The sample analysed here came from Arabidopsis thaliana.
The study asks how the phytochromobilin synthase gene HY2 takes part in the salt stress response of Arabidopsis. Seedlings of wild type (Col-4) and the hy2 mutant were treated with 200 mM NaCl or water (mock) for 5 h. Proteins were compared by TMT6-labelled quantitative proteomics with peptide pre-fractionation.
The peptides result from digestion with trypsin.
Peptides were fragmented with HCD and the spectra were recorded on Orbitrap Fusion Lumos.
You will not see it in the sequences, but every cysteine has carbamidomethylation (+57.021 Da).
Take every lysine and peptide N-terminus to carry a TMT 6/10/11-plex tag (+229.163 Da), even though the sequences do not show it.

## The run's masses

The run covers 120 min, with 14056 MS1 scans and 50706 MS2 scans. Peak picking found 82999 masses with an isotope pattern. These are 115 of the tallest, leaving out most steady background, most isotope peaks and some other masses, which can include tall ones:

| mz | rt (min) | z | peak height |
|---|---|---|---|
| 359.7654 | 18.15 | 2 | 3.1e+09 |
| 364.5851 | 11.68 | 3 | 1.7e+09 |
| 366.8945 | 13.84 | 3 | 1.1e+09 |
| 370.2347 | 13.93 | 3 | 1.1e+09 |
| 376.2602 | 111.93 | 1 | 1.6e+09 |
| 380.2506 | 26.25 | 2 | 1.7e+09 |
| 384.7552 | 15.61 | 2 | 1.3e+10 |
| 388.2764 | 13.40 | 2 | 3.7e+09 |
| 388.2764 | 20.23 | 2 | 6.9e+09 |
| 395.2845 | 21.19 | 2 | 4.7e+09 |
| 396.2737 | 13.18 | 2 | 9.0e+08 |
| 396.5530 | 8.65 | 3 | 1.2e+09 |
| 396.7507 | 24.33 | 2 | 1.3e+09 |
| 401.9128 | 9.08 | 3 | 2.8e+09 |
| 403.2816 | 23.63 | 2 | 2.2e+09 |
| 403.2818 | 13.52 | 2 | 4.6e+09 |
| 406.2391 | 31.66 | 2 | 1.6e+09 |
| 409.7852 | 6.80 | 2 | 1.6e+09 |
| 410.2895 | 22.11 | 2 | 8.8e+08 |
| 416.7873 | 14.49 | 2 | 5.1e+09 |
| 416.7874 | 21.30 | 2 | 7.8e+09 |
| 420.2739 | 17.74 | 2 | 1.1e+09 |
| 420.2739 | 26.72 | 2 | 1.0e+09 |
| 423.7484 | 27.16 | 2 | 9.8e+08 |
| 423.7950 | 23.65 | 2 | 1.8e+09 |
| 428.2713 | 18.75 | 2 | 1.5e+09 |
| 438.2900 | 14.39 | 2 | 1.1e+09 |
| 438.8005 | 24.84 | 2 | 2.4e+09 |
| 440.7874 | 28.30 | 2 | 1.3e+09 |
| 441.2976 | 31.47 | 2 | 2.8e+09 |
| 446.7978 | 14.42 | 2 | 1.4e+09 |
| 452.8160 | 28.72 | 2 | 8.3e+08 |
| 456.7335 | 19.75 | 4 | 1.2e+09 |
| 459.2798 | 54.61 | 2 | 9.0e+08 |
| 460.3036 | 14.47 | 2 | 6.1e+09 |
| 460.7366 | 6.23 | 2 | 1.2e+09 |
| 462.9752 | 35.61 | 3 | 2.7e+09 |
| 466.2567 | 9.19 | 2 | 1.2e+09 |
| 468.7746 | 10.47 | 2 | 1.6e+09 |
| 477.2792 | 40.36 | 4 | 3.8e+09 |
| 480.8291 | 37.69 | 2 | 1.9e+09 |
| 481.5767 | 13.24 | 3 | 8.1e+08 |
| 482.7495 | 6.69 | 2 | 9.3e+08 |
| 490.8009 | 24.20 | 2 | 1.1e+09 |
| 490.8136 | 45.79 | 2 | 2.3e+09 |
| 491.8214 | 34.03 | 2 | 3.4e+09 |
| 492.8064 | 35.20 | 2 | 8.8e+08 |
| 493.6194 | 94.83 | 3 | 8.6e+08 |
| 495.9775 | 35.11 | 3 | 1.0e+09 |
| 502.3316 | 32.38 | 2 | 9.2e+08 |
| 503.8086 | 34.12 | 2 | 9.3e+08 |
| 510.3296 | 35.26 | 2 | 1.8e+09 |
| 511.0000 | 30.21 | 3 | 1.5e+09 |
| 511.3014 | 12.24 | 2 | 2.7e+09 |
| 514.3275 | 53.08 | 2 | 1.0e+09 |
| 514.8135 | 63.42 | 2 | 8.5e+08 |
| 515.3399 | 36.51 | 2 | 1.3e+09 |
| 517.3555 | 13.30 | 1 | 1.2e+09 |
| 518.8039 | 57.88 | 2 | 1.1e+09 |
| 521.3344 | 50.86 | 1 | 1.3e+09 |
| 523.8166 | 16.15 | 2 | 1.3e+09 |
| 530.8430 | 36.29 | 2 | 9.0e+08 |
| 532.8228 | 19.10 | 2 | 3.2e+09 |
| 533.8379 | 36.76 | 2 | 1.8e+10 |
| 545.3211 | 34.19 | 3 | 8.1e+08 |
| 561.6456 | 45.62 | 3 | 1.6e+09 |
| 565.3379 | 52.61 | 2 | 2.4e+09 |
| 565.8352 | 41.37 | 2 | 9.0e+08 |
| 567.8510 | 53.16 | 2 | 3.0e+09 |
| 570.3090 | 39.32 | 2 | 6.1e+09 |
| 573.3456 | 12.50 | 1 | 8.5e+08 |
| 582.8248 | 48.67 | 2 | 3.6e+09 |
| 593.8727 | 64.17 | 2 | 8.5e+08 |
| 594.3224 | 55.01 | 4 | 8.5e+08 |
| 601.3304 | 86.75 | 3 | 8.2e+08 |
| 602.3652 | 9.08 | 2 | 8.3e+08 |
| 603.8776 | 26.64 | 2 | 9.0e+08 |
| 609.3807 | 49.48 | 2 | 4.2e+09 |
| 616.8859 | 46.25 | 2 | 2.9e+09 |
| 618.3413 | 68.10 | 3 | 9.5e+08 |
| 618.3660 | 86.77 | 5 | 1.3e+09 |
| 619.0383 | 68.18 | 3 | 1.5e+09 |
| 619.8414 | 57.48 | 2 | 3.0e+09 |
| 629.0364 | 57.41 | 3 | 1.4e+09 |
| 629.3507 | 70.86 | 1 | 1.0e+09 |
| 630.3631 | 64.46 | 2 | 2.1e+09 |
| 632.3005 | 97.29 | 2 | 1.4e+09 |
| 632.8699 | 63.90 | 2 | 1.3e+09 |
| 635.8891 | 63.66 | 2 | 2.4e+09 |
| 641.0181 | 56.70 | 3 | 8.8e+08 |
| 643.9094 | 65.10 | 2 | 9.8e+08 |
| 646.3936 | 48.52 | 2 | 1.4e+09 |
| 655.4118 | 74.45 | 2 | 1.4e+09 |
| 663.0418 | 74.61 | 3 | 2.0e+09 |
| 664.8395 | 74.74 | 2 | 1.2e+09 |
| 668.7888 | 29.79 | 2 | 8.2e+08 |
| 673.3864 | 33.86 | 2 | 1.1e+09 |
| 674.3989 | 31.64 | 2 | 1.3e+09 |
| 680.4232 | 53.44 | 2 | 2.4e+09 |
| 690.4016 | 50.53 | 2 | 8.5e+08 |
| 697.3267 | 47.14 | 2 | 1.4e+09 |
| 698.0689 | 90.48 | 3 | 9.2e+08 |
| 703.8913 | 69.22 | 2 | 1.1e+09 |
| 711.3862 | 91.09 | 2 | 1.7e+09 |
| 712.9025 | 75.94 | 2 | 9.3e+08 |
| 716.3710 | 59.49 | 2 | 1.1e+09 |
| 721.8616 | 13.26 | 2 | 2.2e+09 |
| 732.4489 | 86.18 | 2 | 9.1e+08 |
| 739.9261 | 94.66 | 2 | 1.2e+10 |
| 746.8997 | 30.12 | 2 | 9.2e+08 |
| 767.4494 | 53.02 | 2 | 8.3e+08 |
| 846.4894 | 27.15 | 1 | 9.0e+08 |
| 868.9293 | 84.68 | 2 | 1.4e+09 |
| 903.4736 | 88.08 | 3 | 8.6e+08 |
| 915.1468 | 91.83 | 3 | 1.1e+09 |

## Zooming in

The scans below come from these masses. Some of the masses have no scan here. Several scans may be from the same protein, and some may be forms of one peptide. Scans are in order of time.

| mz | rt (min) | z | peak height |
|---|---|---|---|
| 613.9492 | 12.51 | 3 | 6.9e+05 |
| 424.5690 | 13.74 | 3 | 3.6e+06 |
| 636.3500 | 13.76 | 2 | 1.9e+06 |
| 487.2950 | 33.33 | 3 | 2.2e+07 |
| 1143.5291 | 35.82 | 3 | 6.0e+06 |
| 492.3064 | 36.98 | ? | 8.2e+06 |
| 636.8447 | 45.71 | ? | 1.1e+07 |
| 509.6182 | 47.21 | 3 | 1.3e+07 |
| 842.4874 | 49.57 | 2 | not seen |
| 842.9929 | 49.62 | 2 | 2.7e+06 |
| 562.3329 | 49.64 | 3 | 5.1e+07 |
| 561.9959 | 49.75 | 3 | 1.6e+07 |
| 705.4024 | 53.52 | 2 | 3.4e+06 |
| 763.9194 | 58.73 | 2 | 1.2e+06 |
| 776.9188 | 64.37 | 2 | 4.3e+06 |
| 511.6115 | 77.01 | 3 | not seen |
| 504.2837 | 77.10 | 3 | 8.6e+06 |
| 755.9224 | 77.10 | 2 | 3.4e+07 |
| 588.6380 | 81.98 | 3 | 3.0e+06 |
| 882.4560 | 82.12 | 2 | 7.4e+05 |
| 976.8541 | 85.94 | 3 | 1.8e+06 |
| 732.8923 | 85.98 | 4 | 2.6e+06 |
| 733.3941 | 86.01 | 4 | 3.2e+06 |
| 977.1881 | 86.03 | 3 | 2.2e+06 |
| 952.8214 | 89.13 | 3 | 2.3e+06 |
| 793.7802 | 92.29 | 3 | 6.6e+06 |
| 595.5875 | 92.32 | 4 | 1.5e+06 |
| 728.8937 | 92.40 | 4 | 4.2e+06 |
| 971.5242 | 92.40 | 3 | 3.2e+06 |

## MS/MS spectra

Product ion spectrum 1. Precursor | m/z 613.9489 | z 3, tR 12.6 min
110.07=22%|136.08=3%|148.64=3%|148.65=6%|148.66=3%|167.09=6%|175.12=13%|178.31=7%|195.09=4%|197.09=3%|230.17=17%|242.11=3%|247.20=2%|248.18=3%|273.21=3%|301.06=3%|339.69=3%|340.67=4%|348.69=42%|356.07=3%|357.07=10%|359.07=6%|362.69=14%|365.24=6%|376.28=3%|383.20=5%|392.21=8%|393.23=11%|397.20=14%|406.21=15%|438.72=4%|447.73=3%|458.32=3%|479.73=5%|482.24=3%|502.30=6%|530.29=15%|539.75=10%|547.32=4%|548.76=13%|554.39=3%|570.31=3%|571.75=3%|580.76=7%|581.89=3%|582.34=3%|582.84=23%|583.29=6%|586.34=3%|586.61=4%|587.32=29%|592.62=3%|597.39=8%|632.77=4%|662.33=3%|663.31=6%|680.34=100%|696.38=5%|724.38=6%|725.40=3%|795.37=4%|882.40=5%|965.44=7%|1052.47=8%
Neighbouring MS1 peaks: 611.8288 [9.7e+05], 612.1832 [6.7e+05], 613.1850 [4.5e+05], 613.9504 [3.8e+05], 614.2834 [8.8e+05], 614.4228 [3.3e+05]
Ions assigned:
680.34	y6
587.32	b3
110.07	imm H
230.17	intact tag
530.29	b2
406.21	b5++
397.20	b5-H2O++
362.69	b4++
175.12	y1
393.23	b1
1052.47	y10-CH4SO
965.44	y9-CH4SO
580.76	b8++
365.24	a1
724.38	b4
583.29	y5
167.09	int(HG-CO)
502.30	a2
663.31	y6-NH3
696.38	a4
882.40	y8
479.73	b6++
795.37	y7
195.09	int(HG)
340.67	y6++
662.33	y6-H2O
592.62	parent-CH4SO+++
136.08	imm Y
571.75	b8-H2O++
242.11	int(PGS)
Candidate: YHGHSM(+15.99)SDPGSTYR
P(correct): 0.99

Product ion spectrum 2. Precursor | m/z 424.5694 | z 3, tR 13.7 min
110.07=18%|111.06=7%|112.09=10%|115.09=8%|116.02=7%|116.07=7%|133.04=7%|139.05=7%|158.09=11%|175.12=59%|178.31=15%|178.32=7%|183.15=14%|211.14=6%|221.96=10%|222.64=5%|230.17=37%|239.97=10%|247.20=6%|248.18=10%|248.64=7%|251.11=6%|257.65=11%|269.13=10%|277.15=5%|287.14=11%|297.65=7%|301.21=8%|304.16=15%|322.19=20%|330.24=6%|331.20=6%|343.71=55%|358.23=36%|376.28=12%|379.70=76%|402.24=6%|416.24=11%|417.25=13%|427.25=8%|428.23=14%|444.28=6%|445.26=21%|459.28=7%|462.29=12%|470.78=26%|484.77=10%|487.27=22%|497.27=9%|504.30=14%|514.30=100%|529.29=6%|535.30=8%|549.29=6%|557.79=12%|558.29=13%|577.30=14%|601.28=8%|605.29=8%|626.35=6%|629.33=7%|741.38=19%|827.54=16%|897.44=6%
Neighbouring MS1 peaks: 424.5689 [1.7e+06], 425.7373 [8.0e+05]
Ions assigned:
514.30	y4
379.70	b4++
175.12	y1
230.17	intact tag
358.23	b1
487.27	b2
322.19	b3++
741.38	b4-NH3
304.16	y2
183.15	int(PI-CO)
428.23	b5++
417.25	y3
257.65	y4++
287.14	y2-NH3
158.09	y1-NH3
484.77	b6++
112.09	imm R-NH3
497.27	y4-NH3
459.28	a2
629.33	y5
330.24	a1
626.35	b3-NH3
897.44	y7-NH3
211.14	int(PI)
549.29	b7++
Candidate: QERDPIER
P(correct): 0.99

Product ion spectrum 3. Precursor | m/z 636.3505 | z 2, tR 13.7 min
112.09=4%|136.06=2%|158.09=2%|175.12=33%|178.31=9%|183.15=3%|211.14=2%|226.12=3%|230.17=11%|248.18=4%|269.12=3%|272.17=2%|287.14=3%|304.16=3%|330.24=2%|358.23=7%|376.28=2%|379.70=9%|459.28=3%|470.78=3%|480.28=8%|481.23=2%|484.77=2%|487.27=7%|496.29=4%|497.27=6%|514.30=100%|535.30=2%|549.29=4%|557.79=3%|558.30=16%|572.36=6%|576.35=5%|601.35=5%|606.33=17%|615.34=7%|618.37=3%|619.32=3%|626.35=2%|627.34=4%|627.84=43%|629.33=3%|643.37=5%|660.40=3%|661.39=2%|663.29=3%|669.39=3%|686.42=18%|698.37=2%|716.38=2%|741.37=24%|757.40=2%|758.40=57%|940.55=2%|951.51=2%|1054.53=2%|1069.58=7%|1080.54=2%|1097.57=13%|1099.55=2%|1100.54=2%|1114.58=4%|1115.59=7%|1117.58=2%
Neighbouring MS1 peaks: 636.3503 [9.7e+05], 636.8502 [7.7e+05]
Same neutral mass as scan 2, in a different charge state and at about the same time. Shared peaks include scan 2's b2, b4++, b6++, b7++, y1, y2, y4 and y5.
Ions assigned:
514.30	y4
758.40	b4
627.84	parent-NH3++
175.12	y1
741.37	b4-NH3
230.17	intact tag
379.70	b4++
487.27	b2
358.23	b1
497.27	y4-NH3
643.37	b3
627.34	parent-H2O++
549.29	b7++
112.09	imm R-NH3
496.29	y4-H2O
183.15	int(PI-CO)
304.16	y2
629.33	y5
287.14	y2-NH3
459.28	a2
626.35	b3-NH3
158.09	y1-NH3
211.14	int(PI)
951.51	b6-NH3
484.77	b6++
330.24	a1
Candidate: QERDPIER
P(correct): 0.99

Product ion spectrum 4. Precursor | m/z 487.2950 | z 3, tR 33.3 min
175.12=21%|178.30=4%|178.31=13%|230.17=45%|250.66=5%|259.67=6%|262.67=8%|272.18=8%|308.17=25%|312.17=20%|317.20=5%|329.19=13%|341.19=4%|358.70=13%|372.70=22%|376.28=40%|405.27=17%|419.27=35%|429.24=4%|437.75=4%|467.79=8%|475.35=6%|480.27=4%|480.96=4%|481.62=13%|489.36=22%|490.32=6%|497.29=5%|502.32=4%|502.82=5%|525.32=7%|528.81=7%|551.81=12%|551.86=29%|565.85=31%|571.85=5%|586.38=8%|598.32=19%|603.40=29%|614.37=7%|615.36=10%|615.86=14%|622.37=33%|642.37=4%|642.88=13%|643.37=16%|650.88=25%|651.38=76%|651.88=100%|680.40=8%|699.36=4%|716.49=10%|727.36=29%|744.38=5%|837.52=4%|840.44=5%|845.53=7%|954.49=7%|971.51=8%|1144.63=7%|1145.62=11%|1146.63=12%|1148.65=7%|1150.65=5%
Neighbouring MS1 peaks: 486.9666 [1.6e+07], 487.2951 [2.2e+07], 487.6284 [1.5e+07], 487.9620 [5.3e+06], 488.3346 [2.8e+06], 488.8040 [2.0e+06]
Ions assigned:
230.17	intact tag
376.28	y1
603.40	y3
727.36	b4-NH3
308.17	b3++
372.70	b4++
489.36	y2
598.32	b3-NH3
481.62	parent-NH3+++
716.49	y4
586.38	y3-NH3
971.51	b6
954.49	b6-NH3
845.53	y5
840.44	b5-NH3
250.66	b2++
744.38	b4
429.24	b5++
Candidate: NRDEINLK
P(correct): 0.99
Looks chimeric with: SYKPPVPGR, 3+, precursor 486.97. Ions: y1 175.12, y3 329.19, b2 480.27, y5 525.32, y6 622.37, b3 837.52

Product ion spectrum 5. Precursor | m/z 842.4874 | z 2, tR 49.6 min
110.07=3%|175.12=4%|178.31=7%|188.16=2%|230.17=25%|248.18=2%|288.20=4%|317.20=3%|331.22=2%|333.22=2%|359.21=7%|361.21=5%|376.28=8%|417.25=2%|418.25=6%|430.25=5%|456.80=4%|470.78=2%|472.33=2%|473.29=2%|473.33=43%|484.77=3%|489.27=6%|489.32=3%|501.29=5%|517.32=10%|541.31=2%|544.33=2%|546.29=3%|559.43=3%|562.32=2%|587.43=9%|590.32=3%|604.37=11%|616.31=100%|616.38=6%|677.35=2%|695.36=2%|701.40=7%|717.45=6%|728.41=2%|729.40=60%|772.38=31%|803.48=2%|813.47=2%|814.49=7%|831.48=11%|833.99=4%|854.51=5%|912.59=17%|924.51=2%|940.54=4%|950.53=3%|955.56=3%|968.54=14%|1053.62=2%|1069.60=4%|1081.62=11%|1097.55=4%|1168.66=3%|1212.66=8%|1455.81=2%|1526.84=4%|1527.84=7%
Ions assigned:
772.38	y6
230.17	intact tag
912.59	b4
587.43	b1
288.20	y2
1097.55	y9
175.12	y1
559.43	a1
546.29	y4
417.25	y3
Candidate: KPIDPEEELR
P(correct): 0.99
Looks chimeric with: STVVNTHLMPK, 2+, precursor 843.00. Ions: y1 376.28, b2 418.25, y2 473.33, b3 517.32, y3 604.37, b4 616.38, y4 717.45, b6 831.48, y5 854.51, y6 955.56, b7 968.54, y7 1069.60, b8 1081.62, b9 1212.66

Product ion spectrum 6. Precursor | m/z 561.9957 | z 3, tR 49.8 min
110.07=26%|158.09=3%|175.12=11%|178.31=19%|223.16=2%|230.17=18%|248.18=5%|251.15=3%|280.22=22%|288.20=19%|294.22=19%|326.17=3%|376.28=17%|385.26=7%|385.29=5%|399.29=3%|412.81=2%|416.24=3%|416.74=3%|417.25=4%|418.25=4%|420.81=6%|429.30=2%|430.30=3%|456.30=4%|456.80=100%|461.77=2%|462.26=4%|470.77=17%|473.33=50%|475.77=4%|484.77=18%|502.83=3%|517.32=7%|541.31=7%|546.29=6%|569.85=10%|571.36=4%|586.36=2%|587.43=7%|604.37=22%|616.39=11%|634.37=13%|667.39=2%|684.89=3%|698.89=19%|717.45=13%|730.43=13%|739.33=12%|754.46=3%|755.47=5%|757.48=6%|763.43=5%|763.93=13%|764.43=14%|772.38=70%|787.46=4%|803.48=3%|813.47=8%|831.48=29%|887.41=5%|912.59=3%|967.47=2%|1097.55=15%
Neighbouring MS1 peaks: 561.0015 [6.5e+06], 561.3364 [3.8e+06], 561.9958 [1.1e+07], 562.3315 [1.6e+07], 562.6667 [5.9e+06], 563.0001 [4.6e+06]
Same neutral mass as scan 5, in a different charge state and at about the same time. Shared peaks include that scan's b1, b4, y1, y2, y3, y4, y6 and y9.
Ions assigned:
456.80	b4++
772.38	y6
698.89	b8++
294.22	b1++
288.20	y2
230.17	intact tag
1097.55	y9
634.37	b7++
175.12	y1
569.85	b6++
587.43	b1
546.29	y4
887.41	y7
417.25	y3
399.29	b3++
326.17	int(PID)
912.59	b4
158.09	y1-NH3
Candidate: KPIDPEEELR
P(correct): 0.99
Looks chimeric with: STVVNTHLMPK, 3+, precursor 562.33. Ions: y1 376.28, b2 418.25, y2 473.33, b3 517.32, y3 604.37, b4 616.39, y4 717.45, b5 730.43, b6 831.48

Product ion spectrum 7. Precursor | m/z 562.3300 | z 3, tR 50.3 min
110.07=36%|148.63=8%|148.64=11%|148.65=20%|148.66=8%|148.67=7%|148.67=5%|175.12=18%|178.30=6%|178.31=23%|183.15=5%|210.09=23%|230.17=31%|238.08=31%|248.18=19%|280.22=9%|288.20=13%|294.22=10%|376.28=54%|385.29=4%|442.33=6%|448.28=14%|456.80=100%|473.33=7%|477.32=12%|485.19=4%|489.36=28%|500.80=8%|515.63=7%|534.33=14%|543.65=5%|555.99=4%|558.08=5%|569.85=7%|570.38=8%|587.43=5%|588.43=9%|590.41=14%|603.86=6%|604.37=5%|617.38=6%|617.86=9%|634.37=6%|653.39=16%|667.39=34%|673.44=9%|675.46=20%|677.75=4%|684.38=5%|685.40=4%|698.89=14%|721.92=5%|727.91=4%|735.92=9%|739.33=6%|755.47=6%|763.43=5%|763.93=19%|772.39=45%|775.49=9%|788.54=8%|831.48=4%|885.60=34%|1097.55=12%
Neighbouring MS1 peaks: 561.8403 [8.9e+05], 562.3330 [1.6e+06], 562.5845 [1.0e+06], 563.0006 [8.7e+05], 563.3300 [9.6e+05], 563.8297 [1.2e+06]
Ions assigned:
456.80	b4++
772.39	y6
230.17	intact tag
175.12	y1
698.89	b8++
288.20	y2
1097.55	y9
294.22	b1++
588.43	b1 M+1
569.85	b6++
634.37	b7++
587.43	b1
485.19	int(PEEE)
Candidate: KPIDPEEELR with an M+1 precursor
P(correct): 0.99

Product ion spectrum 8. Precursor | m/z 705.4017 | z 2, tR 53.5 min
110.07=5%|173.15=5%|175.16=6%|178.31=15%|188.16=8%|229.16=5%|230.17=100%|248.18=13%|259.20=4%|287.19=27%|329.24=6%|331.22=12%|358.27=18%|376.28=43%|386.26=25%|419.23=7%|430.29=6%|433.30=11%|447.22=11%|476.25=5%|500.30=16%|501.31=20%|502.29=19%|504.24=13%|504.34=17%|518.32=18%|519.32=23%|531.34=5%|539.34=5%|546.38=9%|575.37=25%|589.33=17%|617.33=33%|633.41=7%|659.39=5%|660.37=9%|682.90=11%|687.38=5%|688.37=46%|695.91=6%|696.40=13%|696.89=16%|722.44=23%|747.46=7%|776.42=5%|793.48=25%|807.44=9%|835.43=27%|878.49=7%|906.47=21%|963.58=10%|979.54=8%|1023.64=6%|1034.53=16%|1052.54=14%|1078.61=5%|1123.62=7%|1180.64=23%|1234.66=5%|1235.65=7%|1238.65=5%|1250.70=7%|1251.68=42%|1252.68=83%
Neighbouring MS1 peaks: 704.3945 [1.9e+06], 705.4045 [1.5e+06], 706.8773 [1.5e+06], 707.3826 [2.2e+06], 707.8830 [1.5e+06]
Ions assigned:
230.17	intact tag
688.37	b5
376.28	y1
617.33	b4
835.43	b6
287.19	b1
793.48	y5
575.37	y3
722.44	y4
906.47	b7
358.27	y1-H2O
589.33	a4
504.34	y2
696.89	parent-NH3++
1034.53	b8
696.40	parent-H2O++
504.24	b3
447.22	b2
963.58	y7
807.44	a6
660.37	a5
419.23	a2
1123.62	y8
476.25	a3
259.20	a1
Candidate: GCGIAFAQK
P(correct): 0.95

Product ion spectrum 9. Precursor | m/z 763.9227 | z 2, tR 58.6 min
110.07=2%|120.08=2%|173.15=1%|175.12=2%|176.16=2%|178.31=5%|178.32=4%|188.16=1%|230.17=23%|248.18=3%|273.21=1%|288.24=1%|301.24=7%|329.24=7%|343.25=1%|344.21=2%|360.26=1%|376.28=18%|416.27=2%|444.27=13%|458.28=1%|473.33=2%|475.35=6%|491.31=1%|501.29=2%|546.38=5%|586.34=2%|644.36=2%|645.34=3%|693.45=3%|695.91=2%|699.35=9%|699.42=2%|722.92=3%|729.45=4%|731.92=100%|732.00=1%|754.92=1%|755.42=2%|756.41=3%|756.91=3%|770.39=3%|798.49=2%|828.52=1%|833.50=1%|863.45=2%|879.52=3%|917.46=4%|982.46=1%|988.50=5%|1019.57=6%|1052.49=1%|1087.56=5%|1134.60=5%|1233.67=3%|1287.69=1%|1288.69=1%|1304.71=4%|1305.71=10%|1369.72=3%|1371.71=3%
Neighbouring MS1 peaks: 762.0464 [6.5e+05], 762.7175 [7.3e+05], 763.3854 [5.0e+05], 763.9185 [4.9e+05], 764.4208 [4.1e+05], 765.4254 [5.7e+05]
Ions assigned:
731.92	parent-CH4SO++
230.17	intact tag
376.28	y1
444.27	b2
699.35	b5-CH4SO
301.24	a1
329.24	b1
1019.57	y8-CH4SO
475.35	y2
546.38	y3
1134.60	y9-CH4SO
988.50	b8-CH4SO
1087.56	b9-CH4SO
917.46	b7-CH4SO
693.45	y4
770.39	b6-CH4SO
879.52	y6
755.42	parent-H2O++ M+1
416.27	a2
120.08	imm F
501.29	b3
1052.49	b8
754.92	parent-H2O++
Candidate: VDGM(+15.99)DAFAVK
P(correct): 0.99

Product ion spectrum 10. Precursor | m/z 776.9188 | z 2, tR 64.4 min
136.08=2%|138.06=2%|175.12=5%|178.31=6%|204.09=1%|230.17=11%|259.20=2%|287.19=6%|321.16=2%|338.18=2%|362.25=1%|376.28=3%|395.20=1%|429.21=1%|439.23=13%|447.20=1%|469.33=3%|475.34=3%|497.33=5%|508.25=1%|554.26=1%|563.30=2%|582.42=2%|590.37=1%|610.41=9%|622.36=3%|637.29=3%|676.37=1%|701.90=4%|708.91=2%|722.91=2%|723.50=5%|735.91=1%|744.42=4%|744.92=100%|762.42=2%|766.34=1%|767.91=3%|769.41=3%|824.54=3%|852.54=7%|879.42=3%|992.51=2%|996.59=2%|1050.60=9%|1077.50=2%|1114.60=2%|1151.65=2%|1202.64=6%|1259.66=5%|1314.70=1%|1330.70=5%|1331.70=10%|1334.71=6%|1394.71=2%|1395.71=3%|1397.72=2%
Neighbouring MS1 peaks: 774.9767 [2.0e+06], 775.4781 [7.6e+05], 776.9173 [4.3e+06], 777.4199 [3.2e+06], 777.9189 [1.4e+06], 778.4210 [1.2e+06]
Ions assigned:
744.92	parent-CH4SO++
439.23	y3
230.17	intact tag
1050.60	b8-CH4SO
610.41	b4
852.54	b6
287.19	b1
1202.64	y10-CH4SO
723.50	b5
175.12	y1
497.33	b3
879.42	y7-CH4SO
469.33	a3
637.29	y5-CH4SO
767.91	parent-H2O++
824.54	a6
992.51	y8-CH4SO
582.42	a4
338.18	y2
136.08	imm Y
321.16	y2-NH3
259.20	a1
1114.60	b8
1151.65	b9-CH4SO
766.34	y6-CH4SO
554.26	y4
Candidate: GPIILEM(+15.99)DTYR
P(correct): 0.99
Looks chimeric with: FADNLGDDVK, 2+, precursor 776.43. Ions: y1 376.28, y2 475.34, b3 563.30, y3 590.37, y5 762.42, b8 1077.50

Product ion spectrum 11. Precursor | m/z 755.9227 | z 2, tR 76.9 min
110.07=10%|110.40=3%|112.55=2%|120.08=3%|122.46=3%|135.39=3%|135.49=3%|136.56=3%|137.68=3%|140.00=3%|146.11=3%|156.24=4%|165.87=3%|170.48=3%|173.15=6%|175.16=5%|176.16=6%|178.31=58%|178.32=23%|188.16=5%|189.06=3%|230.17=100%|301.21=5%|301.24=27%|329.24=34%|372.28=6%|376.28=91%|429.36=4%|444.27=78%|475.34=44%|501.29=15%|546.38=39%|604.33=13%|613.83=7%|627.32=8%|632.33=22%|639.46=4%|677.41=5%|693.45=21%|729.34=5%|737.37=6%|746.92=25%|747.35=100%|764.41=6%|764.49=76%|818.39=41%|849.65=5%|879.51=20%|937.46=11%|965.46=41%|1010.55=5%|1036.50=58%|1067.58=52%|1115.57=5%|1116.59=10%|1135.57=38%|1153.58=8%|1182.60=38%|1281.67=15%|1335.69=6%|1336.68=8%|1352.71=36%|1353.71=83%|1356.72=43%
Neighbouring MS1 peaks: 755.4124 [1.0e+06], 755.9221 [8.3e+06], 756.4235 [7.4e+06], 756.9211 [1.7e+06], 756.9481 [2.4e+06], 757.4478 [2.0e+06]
Relative to scan 9, this peptide measures about 16.00 Da lighter. Shared peaks include scan 9's b1, b2, b3, y1, y2, y3, y4 and y6. Shifted by that mass: that scan's b8 to 1036.50.
Ions assigned:
747.35	b5
230.17	intact tag
376.28	y1
444.27	b2
764.49	y5
1036.50	b8
1067.58	y8
475.34	y2
965.46	b7
818.39	b6
546.38	y3
1135.57	b9
1182.60	y9
329.24	b1
301.24	a1
746.92	parent-H2O++
632.33	b4
693.45	y4
879.51	y6
501.29	b3
604.33	a4
937.46	a7
1010.55	y7
729.34	b5-H2O
120.08	imm F
Candidate: VDGMDAFAVK
P(correct): 0.99

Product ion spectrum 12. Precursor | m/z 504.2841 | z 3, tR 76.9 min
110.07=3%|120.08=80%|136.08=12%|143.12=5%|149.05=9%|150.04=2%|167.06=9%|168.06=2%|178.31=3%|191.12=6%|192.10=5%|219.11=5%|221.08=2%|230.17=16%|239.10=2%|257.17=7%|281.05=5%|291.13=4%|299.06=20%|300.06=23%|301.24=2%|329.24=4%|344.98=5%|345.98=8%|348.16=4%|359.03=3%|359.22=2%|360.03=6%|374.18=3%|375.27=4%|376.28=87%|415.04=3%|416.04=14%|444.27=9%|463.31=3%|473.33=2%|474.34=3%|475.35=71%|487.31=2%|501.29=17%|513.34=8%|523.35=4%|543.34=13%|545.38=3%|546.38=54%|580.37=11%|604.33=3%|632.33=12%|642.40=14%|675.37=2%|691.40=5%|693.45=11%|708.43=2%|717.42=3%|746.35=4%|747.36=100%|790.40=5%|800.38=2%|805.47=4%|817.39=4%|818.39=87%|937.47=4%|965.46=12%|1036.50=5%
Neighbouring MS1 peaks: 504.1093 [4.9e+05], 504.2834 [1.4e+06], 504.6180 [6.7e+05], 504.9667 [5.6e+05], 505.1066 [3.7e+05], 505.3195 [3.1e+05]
Same neutral mass as scan 11, at another charge and at about the same time. Recurring here: that scan's b5, b6, b7, b8, y1, y2, y3 and y4.
Ions assigned:
747.36	b5
376.28	y1
818.39	b6
120.08	imm F
475.35	y2
546.38	y3
501.29	b3
230.17	intact tag
632.33	b4
965.46	b7
693.45	y4
444.27	b2
191.12	int(AF-CO)
790.40	a6
1036.50	b8
219.11	int(AF)
329.24	b1
937.47	a7
604.33	a4
301.24	a1
800.38	b6-H2O
Candidate: VDGMDAFAVK
P(correct): 0.99
Looks chimeric with: ALEVYQGFK, 3+, precursor 504.97. Ions: y2 523.35, b3 543.34, y3 580.37, b4 642.40, y4 708.43, b5 805.47

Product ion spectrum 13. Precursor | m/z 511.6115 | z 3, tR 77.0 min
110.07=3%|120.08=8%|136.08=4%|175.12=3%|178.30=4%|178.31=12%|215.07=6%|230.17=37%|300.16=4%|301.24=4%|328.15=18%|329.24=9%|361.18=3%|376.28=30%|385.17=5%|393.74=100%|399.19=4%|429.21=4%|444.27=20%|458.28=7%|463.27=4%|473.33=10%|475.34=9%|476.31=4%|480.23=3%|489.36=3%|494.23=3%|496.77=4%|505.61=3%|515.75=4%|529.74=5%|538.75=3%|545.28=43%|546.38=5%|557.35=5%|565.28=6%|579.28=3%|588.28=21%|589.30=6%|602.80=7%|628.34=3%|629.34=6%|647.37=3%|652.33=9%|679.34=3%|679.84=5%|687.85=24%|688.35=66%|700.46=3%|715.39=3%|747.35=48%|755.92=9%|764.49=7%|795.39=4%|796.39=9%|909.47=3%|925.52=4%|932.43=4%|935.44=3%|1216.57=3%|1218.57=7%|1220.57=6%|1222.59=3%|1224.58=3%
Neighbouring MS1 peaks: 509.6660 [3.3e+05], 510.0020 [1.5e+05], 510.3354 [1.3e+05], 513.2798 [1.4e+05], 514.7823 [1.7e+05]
Compared with scan 11, the neutral mass is about 21.98 Da heavier. Shared peaks include scan 11's b1, b2, y1, y2, y3 and y5.
Ions assigned:
545.28	y8++
230.17	intact tag
376.28	y1
444.27	b2
475.34	y2
329.24	b1
120.08	imm F
764.49	y5
602.80	y9++
546.38	y3
301.24	a1
505.61	parent-H2O+++
Candidate: VDGMDAFAVK + a sodium ion in place of a proton (+21.982 Da) (site open)
P(correct): 0.90

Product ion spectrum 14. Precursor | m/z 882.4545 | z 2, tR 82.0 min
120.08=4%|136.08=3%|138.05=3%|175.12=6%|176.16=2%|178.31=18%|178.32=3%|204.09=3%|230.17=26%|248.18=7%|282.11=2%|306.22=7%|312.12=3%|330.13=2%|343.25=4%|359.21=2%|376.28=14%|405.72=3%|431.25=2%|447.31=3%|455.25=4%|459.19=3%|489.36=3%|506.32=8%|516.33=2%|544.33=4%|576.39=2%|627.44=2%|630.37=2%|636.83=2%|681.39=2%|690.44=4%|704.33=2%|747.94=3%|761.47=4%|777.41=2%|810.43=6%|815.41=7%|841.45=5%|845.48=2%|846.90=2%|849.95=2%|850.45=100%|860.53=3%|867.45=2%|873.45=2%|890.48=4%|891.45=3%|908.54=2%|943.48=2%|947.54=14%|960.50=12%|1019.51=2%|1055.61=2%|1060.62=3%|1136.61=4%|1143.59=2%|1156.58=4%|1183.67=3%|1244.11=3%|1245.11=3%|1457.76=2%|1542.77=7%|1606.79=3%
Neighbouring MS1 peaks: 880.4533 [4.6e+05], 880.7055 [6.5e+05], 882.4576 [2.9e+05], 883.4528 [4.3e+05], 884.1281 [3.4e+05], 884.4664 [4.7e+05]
Ions assigned:
850.45	parent-CH4SO++
230.17	intact tag
175.12	y1
810.43	b6
890.48	y8-CH4SO
544.33	b4
455.25	b7++
120.08	imm F
1156.58	y10-CH4SO
516.33	a4
1019.51	y9-CH4SO
636.83	b10++
873.45	parent-H2O++
431.25	b3
681.39	b5
Candidate: GGSLHEVFSELM(+15.99)GR
P(correct): 0.90

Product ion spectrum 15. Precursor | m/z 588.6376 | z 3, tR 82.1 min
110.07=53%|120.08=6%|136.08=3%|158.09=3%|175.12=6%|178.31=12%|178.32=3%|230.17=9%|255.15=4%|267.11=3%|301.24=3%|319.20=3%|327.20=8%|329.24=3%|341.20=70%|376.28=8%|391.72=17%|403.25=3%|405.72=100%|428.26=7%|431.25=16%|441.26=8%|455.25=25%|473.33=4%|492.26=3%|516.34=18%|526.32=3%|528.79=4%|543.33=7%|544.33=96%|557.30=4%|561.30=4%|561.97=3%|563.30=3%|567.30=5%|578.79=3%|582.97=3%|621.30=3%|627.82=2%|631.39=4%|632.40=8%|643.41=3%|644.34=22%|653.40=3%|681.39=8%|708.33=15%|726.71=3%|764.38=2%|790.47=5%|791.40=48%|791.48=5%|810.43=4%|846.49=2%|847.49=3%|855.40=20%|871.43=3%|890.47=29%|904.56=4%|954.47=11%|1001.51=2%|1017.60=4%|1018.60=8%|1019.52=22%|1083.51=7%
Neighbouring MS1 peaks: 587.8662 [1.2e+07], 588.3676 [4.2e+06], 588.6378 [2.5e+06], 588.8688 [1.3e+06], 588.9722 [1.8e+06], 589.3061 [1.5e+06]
Same neutral mass as scan 14, in a different charge state and at about the same time. The peaks in common include that scan's b3, b4, b5, b6, b7++ and y1.
Ions assigned:
405.72	b6++
544.33	b4
341.20	b5++
110.07	imm H
791.40	y7-CH4SO
890.47	y8-CH4SO
455.25	b7++
1019.52	y9-CH4SO
644.34	y6-CH4SO
855.40	y7
516.34	a4
431.25	b3
708.33	y6
954.47	y8
230.17	intact tag
681.39	b5
1083.51	y9
428.26	y4-CH4SO
175.12	y1
120.08	imm F
567.30	parent-CH4SO+++
557.30	y5-CH4SO
810.43	b6
528.79	b8++
621.30	y5
563.30	b9-H2O++
653.40	a5
492.26	y4
403.25	a3
267.11	int(HE)
582.97	parent-NH3+++
526.32	b4-H2O
158.09	y1-NH3
627.82	b10-H2O++
Candidate: GGSLHEVFSELM(+15.99)GR
P(correct): 0.99

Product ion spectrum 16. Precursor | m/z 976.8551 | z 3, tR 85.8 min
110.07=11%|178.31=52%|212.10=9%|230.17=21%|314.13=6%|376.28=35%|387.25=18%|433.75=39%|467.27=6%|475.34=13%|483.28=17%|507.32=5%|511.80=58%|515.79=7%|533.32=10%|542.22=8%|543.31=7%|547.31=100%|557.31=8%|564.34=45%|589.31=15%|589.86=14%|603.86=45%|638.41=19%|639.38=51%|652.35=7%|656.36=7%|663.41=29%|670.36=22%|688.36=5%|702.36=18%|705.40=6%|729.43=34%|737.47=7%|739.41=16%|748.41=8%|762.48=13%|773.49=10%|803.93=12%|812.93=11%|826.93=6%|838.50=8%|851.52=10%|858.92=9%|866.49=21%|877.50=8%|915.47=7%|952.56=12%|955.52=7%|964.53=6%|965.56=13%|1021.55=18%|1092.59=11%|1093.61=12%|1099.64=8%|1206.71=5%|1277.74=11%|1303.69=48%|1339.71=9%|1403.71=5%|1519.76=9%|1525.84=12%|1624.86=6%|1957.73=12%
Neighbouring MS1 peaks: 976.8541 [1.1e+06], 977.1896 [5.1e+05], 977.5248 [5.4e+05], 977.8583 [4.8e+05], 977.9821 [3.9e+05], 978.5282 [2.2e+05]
Ions assigned:
376.28	y1
230.17	intact tag
638.41	y3
387.25	b3++
702.36	b8++
589.31	b6++
475.34	y2
952.56	y6
1525.84	y11
773.49	b3
851.52	y5
858.92	b11++
1339.71	b8-CH4SO
1099.64	y7
737.47	y4
915.47	b12++
955.52	parent-CH4SO+++
515.79	b5++
467.27	b4++
1403.71	b8
Candidate: AKDCPM(+15.99)PEPSELFTNVYVK
P(correct): 0.99
Looks chimeric with: LISGEHVGALAMSEPNAGSDVVGMK, 3+, precursor 976.52. Ions: y2 507.32, y3 564.34, y4 663.41, b5 729.43, y5 762.48, b6 866.49, y6 877.50, y7 964.53, b7 965.56, y8 1021.55, y9 1092.59, b10 1206.71, b11 1277.74, y11 1303.69, y13 1519.76, b14 1624.86

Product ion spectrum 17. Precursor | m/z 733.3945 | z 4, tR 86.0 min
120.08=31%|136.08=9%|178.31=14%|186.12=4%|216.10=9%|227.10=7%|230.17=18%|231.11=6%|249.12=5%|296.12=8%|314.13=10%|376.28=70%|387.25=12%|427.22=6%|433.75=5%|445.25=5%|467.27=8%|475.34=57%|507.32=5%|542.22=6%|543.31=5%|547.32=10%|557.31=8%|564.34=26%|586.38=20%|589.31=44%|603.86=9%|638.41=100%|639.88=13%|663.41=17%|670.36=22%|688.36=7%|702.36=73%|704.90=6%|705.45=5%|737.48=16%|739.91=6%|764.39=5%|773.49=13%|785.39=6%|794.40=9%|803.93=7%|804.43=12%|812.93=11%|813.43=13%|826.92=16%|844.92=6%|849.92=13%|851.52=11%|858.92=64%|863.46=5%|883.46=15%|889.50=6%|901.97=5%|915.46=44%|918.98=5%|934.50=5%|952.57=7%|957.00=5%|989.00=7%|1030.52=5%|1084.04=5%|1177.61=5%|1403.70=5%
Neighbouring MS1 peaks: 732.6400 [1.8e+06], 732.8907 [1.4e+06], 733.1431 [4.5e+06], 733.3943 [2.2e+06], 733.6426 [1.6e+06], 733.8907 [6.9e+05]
Ions assigned:
638.41	y3
702.36	b8++
376.28	y1
858.92	b11++
475.34	y2
589.31	b6++
915.46	b12++
120.08	imm F
230.17	intact tag
737.48	y4
773.49	b3
849.92	b11-H2O++
387.25	b3++
851.52	y5
314.13	int(EPS)
136.08	imm Y
216.10	int(TN)
794.40	b10++
467.27	b4++
296.12	int(EPS-H2O)
952.57	y6
989.00	b13++
227.10	int(PE)
427.22	int(PSEL)
231.11	int(FT-H2O)
785.39	b10-H2O++
1030.52	b14-H2O++
1403.70	b8
249.12	int(FT)
1177.61	b6
Candidate: AKDCPM(+15.99)PEPSELFTNVYVK with an M+2 precursor
P(correct): 0.95
Close rivals: AKDCP(+15.99)MPEPSELFTNVYVK with an M+2 precursor [0.05]

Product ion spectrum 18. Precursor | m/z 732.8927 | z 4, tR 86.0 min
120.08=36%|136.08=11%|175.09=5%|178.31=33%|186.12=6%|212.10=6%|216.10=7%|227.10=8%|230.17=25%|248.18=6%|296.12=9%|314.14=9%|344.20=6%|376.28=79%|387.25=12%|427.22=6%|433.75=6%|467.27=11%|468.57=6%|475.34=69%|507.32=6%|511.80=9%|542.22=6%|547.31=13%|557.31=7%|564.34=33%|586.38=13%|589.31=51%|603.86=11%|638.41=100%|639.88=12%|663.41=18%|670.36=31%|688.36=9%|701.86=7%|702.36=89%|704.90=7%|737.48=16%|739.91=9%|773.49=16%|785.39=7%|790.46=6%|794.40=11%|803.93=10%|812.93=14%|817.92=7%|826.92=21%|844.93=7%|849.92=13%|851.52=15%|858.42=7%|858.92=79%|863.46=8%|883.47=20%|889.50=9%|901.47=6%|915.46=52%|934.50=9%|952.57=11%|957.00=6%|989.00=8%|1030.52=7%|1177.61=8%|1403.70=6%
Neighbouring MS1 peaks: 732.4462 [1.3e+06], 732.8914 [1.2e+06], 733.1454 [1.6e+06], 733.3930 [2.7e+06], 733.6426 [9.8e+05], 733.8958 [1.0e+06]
The same neutral mass as scan 16, at another charge and at about the same time. The peaks in common include scan 16's b11++, b12++, y1, y2, y3, y4, y5 and y6.
Ions assigned:
638.41	y3
702.36	b8++
858.92	b11++
376.28	y1
475.34	y2
915.46	b12++
589.31	b6++
120.08	imm F
230.17	intact tag
737.48	y4
773.49	b3
851.52	y5
849.92	b11-H2O++
387.25	b3++
952.57	y6
794.40	b10++
136.08	imm Y
467.27	b4++
314.14	int(EPS)
296.12	int(EPS-H2O)
1177.61	b6
227.10	int(PE)
989.00	b13++
785.39	b10-H2O++
216.10	int(TN)
1030.52	b14-H2O++
1403.70	b8
427.22	int(PSEL)
Candidate: AKDCPM(+15.99)PEPSELFTNVYVK
P(correct): 0.99

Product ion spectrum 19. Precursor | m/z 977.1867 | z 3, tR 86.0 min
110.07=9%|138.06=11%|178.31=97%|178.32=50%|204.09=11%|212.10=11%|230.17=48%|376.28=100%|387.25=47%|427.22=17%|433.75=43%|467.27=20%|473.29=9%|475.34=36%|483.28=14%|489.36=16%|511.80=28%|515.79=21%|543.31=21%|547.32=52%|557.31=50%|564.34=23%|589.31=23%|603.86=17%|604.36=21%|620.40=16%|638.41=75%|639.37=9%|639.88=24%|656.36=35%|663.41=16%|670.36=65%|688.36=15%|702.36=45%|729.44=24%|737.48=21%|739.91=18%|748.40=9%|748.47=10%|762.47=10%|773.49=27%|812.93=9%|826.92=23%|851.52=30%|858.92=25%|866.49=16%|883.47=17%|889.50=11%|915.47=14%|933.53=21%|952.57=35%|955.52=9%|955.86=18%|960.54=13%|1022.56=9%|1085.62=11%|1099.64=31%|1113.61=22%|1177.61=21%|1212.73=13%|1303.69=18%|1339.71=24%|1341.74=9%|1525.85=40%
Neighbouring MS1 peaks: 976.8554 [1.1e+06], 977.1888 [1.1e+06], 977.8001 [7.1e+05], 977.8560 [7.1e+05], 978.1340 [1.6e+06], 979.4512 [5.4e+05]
Ions assigned:
376.28	y1
638.41	y3
230.17	intact tag
387.25	b3++
702.36	b8++
1525.85	y11
475.34	y2
952.57	y6
1099.64	y7
851.52	y5
773.49	b3
858.92	b11++
1339.71	b8-CH4SO
589.31	b6++
1113.61	b6-CH4SO
515.79	b5++
737.48	y4
1177.61	b6
467.27	b4++
955.86	parent-CH4SO+++ M+1
427.22	int(PSEL)
620.40	y3-H2O
915.47	b12++
1212.73	y8
955.52	parent-CH4SO+++
Candidate: AKDCPM(+15.99)PEPSELFTNVYVK with an M+1 precursor
P(correct): 0.98

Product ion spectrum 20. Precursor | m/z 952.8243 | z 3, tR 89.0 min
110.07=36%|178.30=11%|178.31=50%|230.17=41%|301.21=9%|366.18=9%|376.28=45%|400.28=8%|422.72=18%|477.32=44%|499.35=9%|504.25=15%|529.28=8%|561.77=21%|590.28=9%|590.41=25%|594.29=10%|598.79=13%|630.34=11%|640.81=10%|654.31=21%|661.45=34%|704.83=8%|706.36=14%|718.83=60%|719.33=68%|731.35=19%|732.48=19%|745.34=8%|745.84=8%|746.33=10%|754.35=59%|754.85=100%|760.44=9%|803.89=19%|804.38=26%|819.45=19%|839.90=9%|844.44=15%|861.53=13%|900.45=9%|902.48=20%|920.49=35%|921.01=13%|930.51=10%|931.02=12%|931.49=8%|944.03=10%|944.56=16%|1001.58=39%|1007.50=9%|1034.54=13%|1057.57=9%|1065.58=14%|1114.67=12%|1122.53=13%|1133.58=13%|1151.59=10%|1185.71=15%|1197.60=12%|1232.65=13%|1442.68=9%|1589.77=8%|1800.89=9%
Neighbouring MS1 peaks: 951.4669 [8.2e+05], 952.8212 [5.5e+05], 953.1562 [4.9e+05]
Ions assigned:
754.85	b11++ M+1
719.33	b10++ M+1
718.83	b10++
754.35	b11++
376.28	y1
477.32	y2
230.17	intact tag
1001.58	y8-CH4SO
110.07	imm H
661.45	y4
804.38	b12++ M+1
590.41	y3
561.77	b7++
654.31	b9++
731.35	b4
803.89	b12++
732.48	y5
422.72	b5++
1185.71	y10-CH4SO
844.44	b5
504.25	b6++
1065.58	y8
1122.53	b7
861.53	y6
1114.67	y9-CH4SO
594.29	b3
366.18	b4++
590.28	b8++
1007.50	b6
745.84	b11-NH3++
745.34	b11-H2O++
Candidate: GFCHLYDGQEAVAIGM(+15.99)EAAITK with an M+1 precursor
P(correct): 0.98

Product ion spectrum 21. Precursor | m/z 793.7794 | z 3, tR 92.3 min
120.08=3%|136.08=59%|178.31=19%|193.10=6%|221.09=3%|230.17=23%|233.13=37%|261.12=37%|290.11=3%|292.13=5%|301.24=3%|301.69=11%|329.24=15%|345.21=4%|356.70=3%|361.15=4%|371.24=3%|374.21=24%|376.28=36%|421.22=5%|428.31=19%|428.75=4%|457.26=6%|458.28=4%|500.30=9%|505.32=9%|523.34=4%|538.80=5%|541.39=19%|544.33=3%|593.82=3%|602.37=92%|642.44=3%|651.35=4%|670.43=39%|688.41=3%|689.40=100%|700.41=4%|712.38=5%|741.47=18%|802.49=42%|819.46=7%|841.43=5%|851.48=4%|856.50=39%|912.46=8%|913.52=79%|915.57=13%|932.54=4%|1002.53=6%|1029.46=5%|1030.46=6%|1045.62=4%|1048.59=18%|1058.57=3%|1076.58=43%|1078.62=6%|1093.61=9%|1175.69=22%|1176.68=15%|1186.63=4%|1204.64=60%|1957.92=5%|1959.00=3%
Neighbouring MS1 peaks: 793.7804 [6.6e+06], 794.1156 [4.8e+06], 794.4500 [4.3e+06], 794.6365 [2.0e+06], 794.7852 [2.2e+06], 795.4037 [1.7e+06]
Ions assigned:
689.40	y4
602.37	y3
913.52	b7
1204.64	b9
136.08	imm Y
1076.58	b8
802.49	y5
670.43	b4
856.50	b6
233.13	int(PY-CO)
261.12	int(PY)
376.28	y1
374.21	int(PYL)
230.17	intact tag
1175.69	y8
541.39	b3
428.31	b2
741.47	b5
1048.59	a8
329.24	b1
915.57	y6
301.69	y3++
505.32	y2
193.10	int(GY-CO)
292.13	int(YQ)
345.21	y4++
651.35	y15+++
1186.63	b9-H2O
642.44	a4
301.24	a1
1058.57	b8-H2O
221.09	int(GY)
Candidate: VVLEADGYQPYLISPEK
P(correct): 0.99

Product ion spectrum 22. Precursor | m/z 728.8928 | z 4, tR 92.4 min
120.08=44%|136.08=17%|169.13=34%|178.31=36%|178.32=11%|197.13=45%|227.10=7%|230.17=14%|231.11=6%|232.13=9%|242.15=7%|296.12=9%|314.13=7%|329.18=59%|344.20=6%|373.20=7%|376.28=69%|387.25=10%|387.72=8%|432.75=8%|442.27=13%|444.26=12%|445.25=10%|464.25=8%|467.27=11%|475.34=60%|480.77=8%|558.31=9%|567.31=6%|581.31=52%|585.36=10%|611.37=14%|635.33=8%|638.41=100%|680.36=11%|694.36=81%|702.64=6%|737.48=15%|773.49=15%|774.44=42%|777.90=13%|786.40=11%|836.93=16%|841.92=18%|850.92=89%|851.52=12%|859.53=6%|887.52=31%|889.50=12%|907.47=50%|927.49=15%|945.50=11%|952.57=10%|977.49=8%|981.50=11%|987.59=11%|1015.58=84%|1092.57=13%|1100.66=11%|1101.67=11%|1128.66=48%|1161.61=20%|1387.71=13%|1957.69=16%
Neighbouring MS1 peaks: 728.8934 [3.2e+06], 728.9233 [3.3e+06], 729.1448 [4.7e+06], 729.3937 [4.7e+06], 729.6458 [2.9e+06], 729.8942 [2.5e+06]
Compared with scan 18, this peptide measures about 16.00 Da lighter. Shared peaks include scan 18's b3++, b4++, y1, y2, y3, y4, y5 and y6. Shifted by that mass, divided by the ion's charge: scan 18's b6 to 1161.61, b6++ to 581.31, b8 to 1387.71, b8++ to 694.36, b10++ to 786.40.
Ions assigned:
638.41	y3
850.92	b11++
694.36	b8++
376.28	y1
475.34	y2
581.31	b6++
907.47	b12++
120.08	imm F
1161.61	b6
841.92	b11-H2O++
136.08	imm Y
737.48	y4
773.49	b3
230.17	intact tag
1387.71	b8
851.52	y5
467.27	b4++
786.40	b10++
952.57	y6
387.25	b3++
296.12	int(EPS-H2O)
227.10	int(PE)
314.13	int(EPS)
Candidate: AKDCPMPEPSELFTNVYVK
P(correct): 0.99

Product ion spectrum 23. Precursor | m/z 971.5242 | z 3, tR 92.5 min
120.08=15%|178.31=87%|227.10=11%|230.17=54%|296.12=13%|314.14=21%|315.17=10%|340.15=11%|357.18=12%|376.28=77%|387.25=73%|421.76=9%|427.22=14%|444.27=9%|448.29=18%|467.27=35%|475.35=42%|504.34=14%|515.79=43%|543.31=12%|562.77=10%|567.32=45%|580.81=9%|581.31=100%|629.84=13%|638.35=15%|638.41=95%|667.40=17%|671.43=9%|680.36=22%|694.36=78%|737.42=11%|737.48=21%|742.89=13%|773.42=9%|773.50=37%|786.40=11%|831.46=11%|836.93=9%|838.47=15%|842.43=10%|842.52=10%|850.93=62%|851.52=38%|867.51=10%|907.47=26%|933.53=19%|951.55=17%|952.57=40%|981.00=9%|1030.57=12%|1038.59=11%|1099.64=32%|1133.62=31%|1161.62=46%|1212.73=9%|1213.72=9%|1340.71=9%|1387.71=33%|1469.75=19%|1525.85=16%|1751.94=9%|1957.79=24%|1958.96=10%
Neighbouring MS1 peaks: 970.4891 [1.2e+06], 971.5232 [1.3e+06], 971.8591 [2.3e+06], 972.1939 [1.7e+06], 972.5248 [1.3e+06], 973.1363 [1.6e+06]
Same neutral mass as scan 22, in a different charge state and at about the same time. The peaks in common include scan 22's b11++, b12++, y1, y2, y3, y4, y5 and y6.
Ions assigned:
581.31	b6++
638.41	y3
694.36	b8++
376.28	y1
387.25	b3++
850.93	b11++
230.17	intact tag
1161.62	b6
515.79	b5++
475.35	y2
952.57	y6
851.52	y5
773.50	b3
467.27	b4++
1387.71	b8
1099.64	y7
1133.62	a6
907.47	b12++
314.14	int(EPS)
737.48	y4
933.53	b4
1525.85	y11
120.08	imm F
427.22	int(PSEL)
742.89	b9++
296.12	int(EPS-H2O)
629.84	b7++
1030.57	b5
227.10	int(PE)
786.40	b10++
315.17	int(TNV)
1751.94	y13
981.00	b13++
1212.73	y8
Candidate: AKDCPMPEPSELFTNVYVK
P(correct): 0.99

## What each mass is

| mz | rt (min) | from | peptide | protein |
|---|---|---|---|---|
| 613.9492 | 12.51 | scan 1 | YHGHSM(+15.99)SDPGSTYR | E1 ALPHA (or a close relative) |
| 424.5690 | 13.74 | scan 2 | QERDPIER | E1 ALPHA |
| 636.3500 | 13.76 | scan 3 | QERDPIER | E1 ALPHA |
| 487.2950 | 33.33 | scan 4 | NRDEINLK | DRP2A |
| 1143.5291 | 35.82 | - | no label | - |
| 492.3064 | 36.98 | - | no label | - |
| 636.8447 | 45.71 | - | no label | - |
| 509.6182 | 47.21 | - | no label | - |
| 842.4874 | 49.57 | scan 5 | KPIDPEEELR | DRP2A |
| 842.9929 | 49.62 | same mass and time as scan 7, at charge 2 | KPIDPEEELR with an M+1 precursor | DRP2A |
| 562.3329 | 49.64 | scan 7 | KPIDPEEELR with an M+1 precursor | DRP2A |
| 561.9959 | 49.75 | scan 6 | KPIDPEEELR | DRP2A |
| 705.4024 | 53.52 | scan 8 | GCGIAFAQK | E1 ALPHA (or a close relative) |
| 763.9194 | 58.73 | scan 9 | VDGM(+15.99)DAFAVK | E1 ALPHA |
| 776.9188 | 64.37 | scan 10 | GPIILEM(+15.99)DTYR | E1 ALPHA (or a close relative) |
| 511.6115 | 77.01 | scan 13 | VDGMDAFAVK with a sodium ion in place of a proton (+21.982 Da); the site is not settled | E1 ALPHA |
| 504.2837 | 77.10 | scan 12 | VDGMDAFAVK | E1 ALPHA |
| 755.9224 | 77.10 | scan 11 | VDGMDAFAVK | E1 ALPHA |
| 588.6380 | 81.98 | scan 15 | GGSLHEVFSELM(+15.99)GR | E1 ALPHA |
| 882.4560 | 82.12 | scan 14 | GGSLHEVFSELM(+15.99)GR | E1 ALPHA |
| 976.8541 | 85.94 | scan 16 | AKDCPM(+15.99)PEPSELFTNVYVK | E1 ALPHA |
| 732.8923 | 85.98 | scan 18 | AKDCPM(+15.99)PEPSELFTNVYVK | E1 ALPHA |
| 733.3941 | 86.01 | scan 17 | AKDCPM(+15.99)PEPSELFTNVYVK with an M+2 precursor (site uncertain) | E1 ALPHA |
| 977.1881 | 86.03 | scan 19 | AKDCPM(+15.99)PEPSELFTNVYVK with an M+1 precursor | E1 ALPHA |
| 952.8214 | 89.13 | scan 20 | GFCHLYDGQEAVAIGM(+15.99)EAAITK with an M+1 precursor | E1 ALPHA |
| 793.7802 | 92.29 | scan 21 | VVLEADGYQPYLISPEK | DRP2A |
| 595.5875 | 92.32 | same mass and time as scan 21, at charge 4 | VVLEADGYQPYLISPEK | DRP2A |
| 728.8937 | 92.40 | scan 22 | AKDCPMPEPSELFTNVYVK | E1 ALPHA |
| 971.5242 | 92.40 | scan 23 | AKDCPMPEPSELFTNVYVK | E1 ALPHA |

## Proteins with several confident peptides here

- Scans 1, 2, 3, 8, 9, 10, 11, 12, 13, 14, 15, 16, 17, 18, 19, 20, 22 and 23: 8 peptides of Pyruvate dehydrogenase E1 component subunit alpha-1, mitochondrial (E1 ALPHA, P52901). These scans cover residues 87-108, 126-139, 174-182, 254-263, 277-301, 311-318 and 352-370 of its 389 residues. 3 of the peptides could also come from a close relative.
- Scans 4, 5, 6, 7 and 21: 3 peptides of Dynamin-2A (DRP2A, Q9SE83). These scans cover residues 123-130, 392-408 and 722-731 of its 914 residues.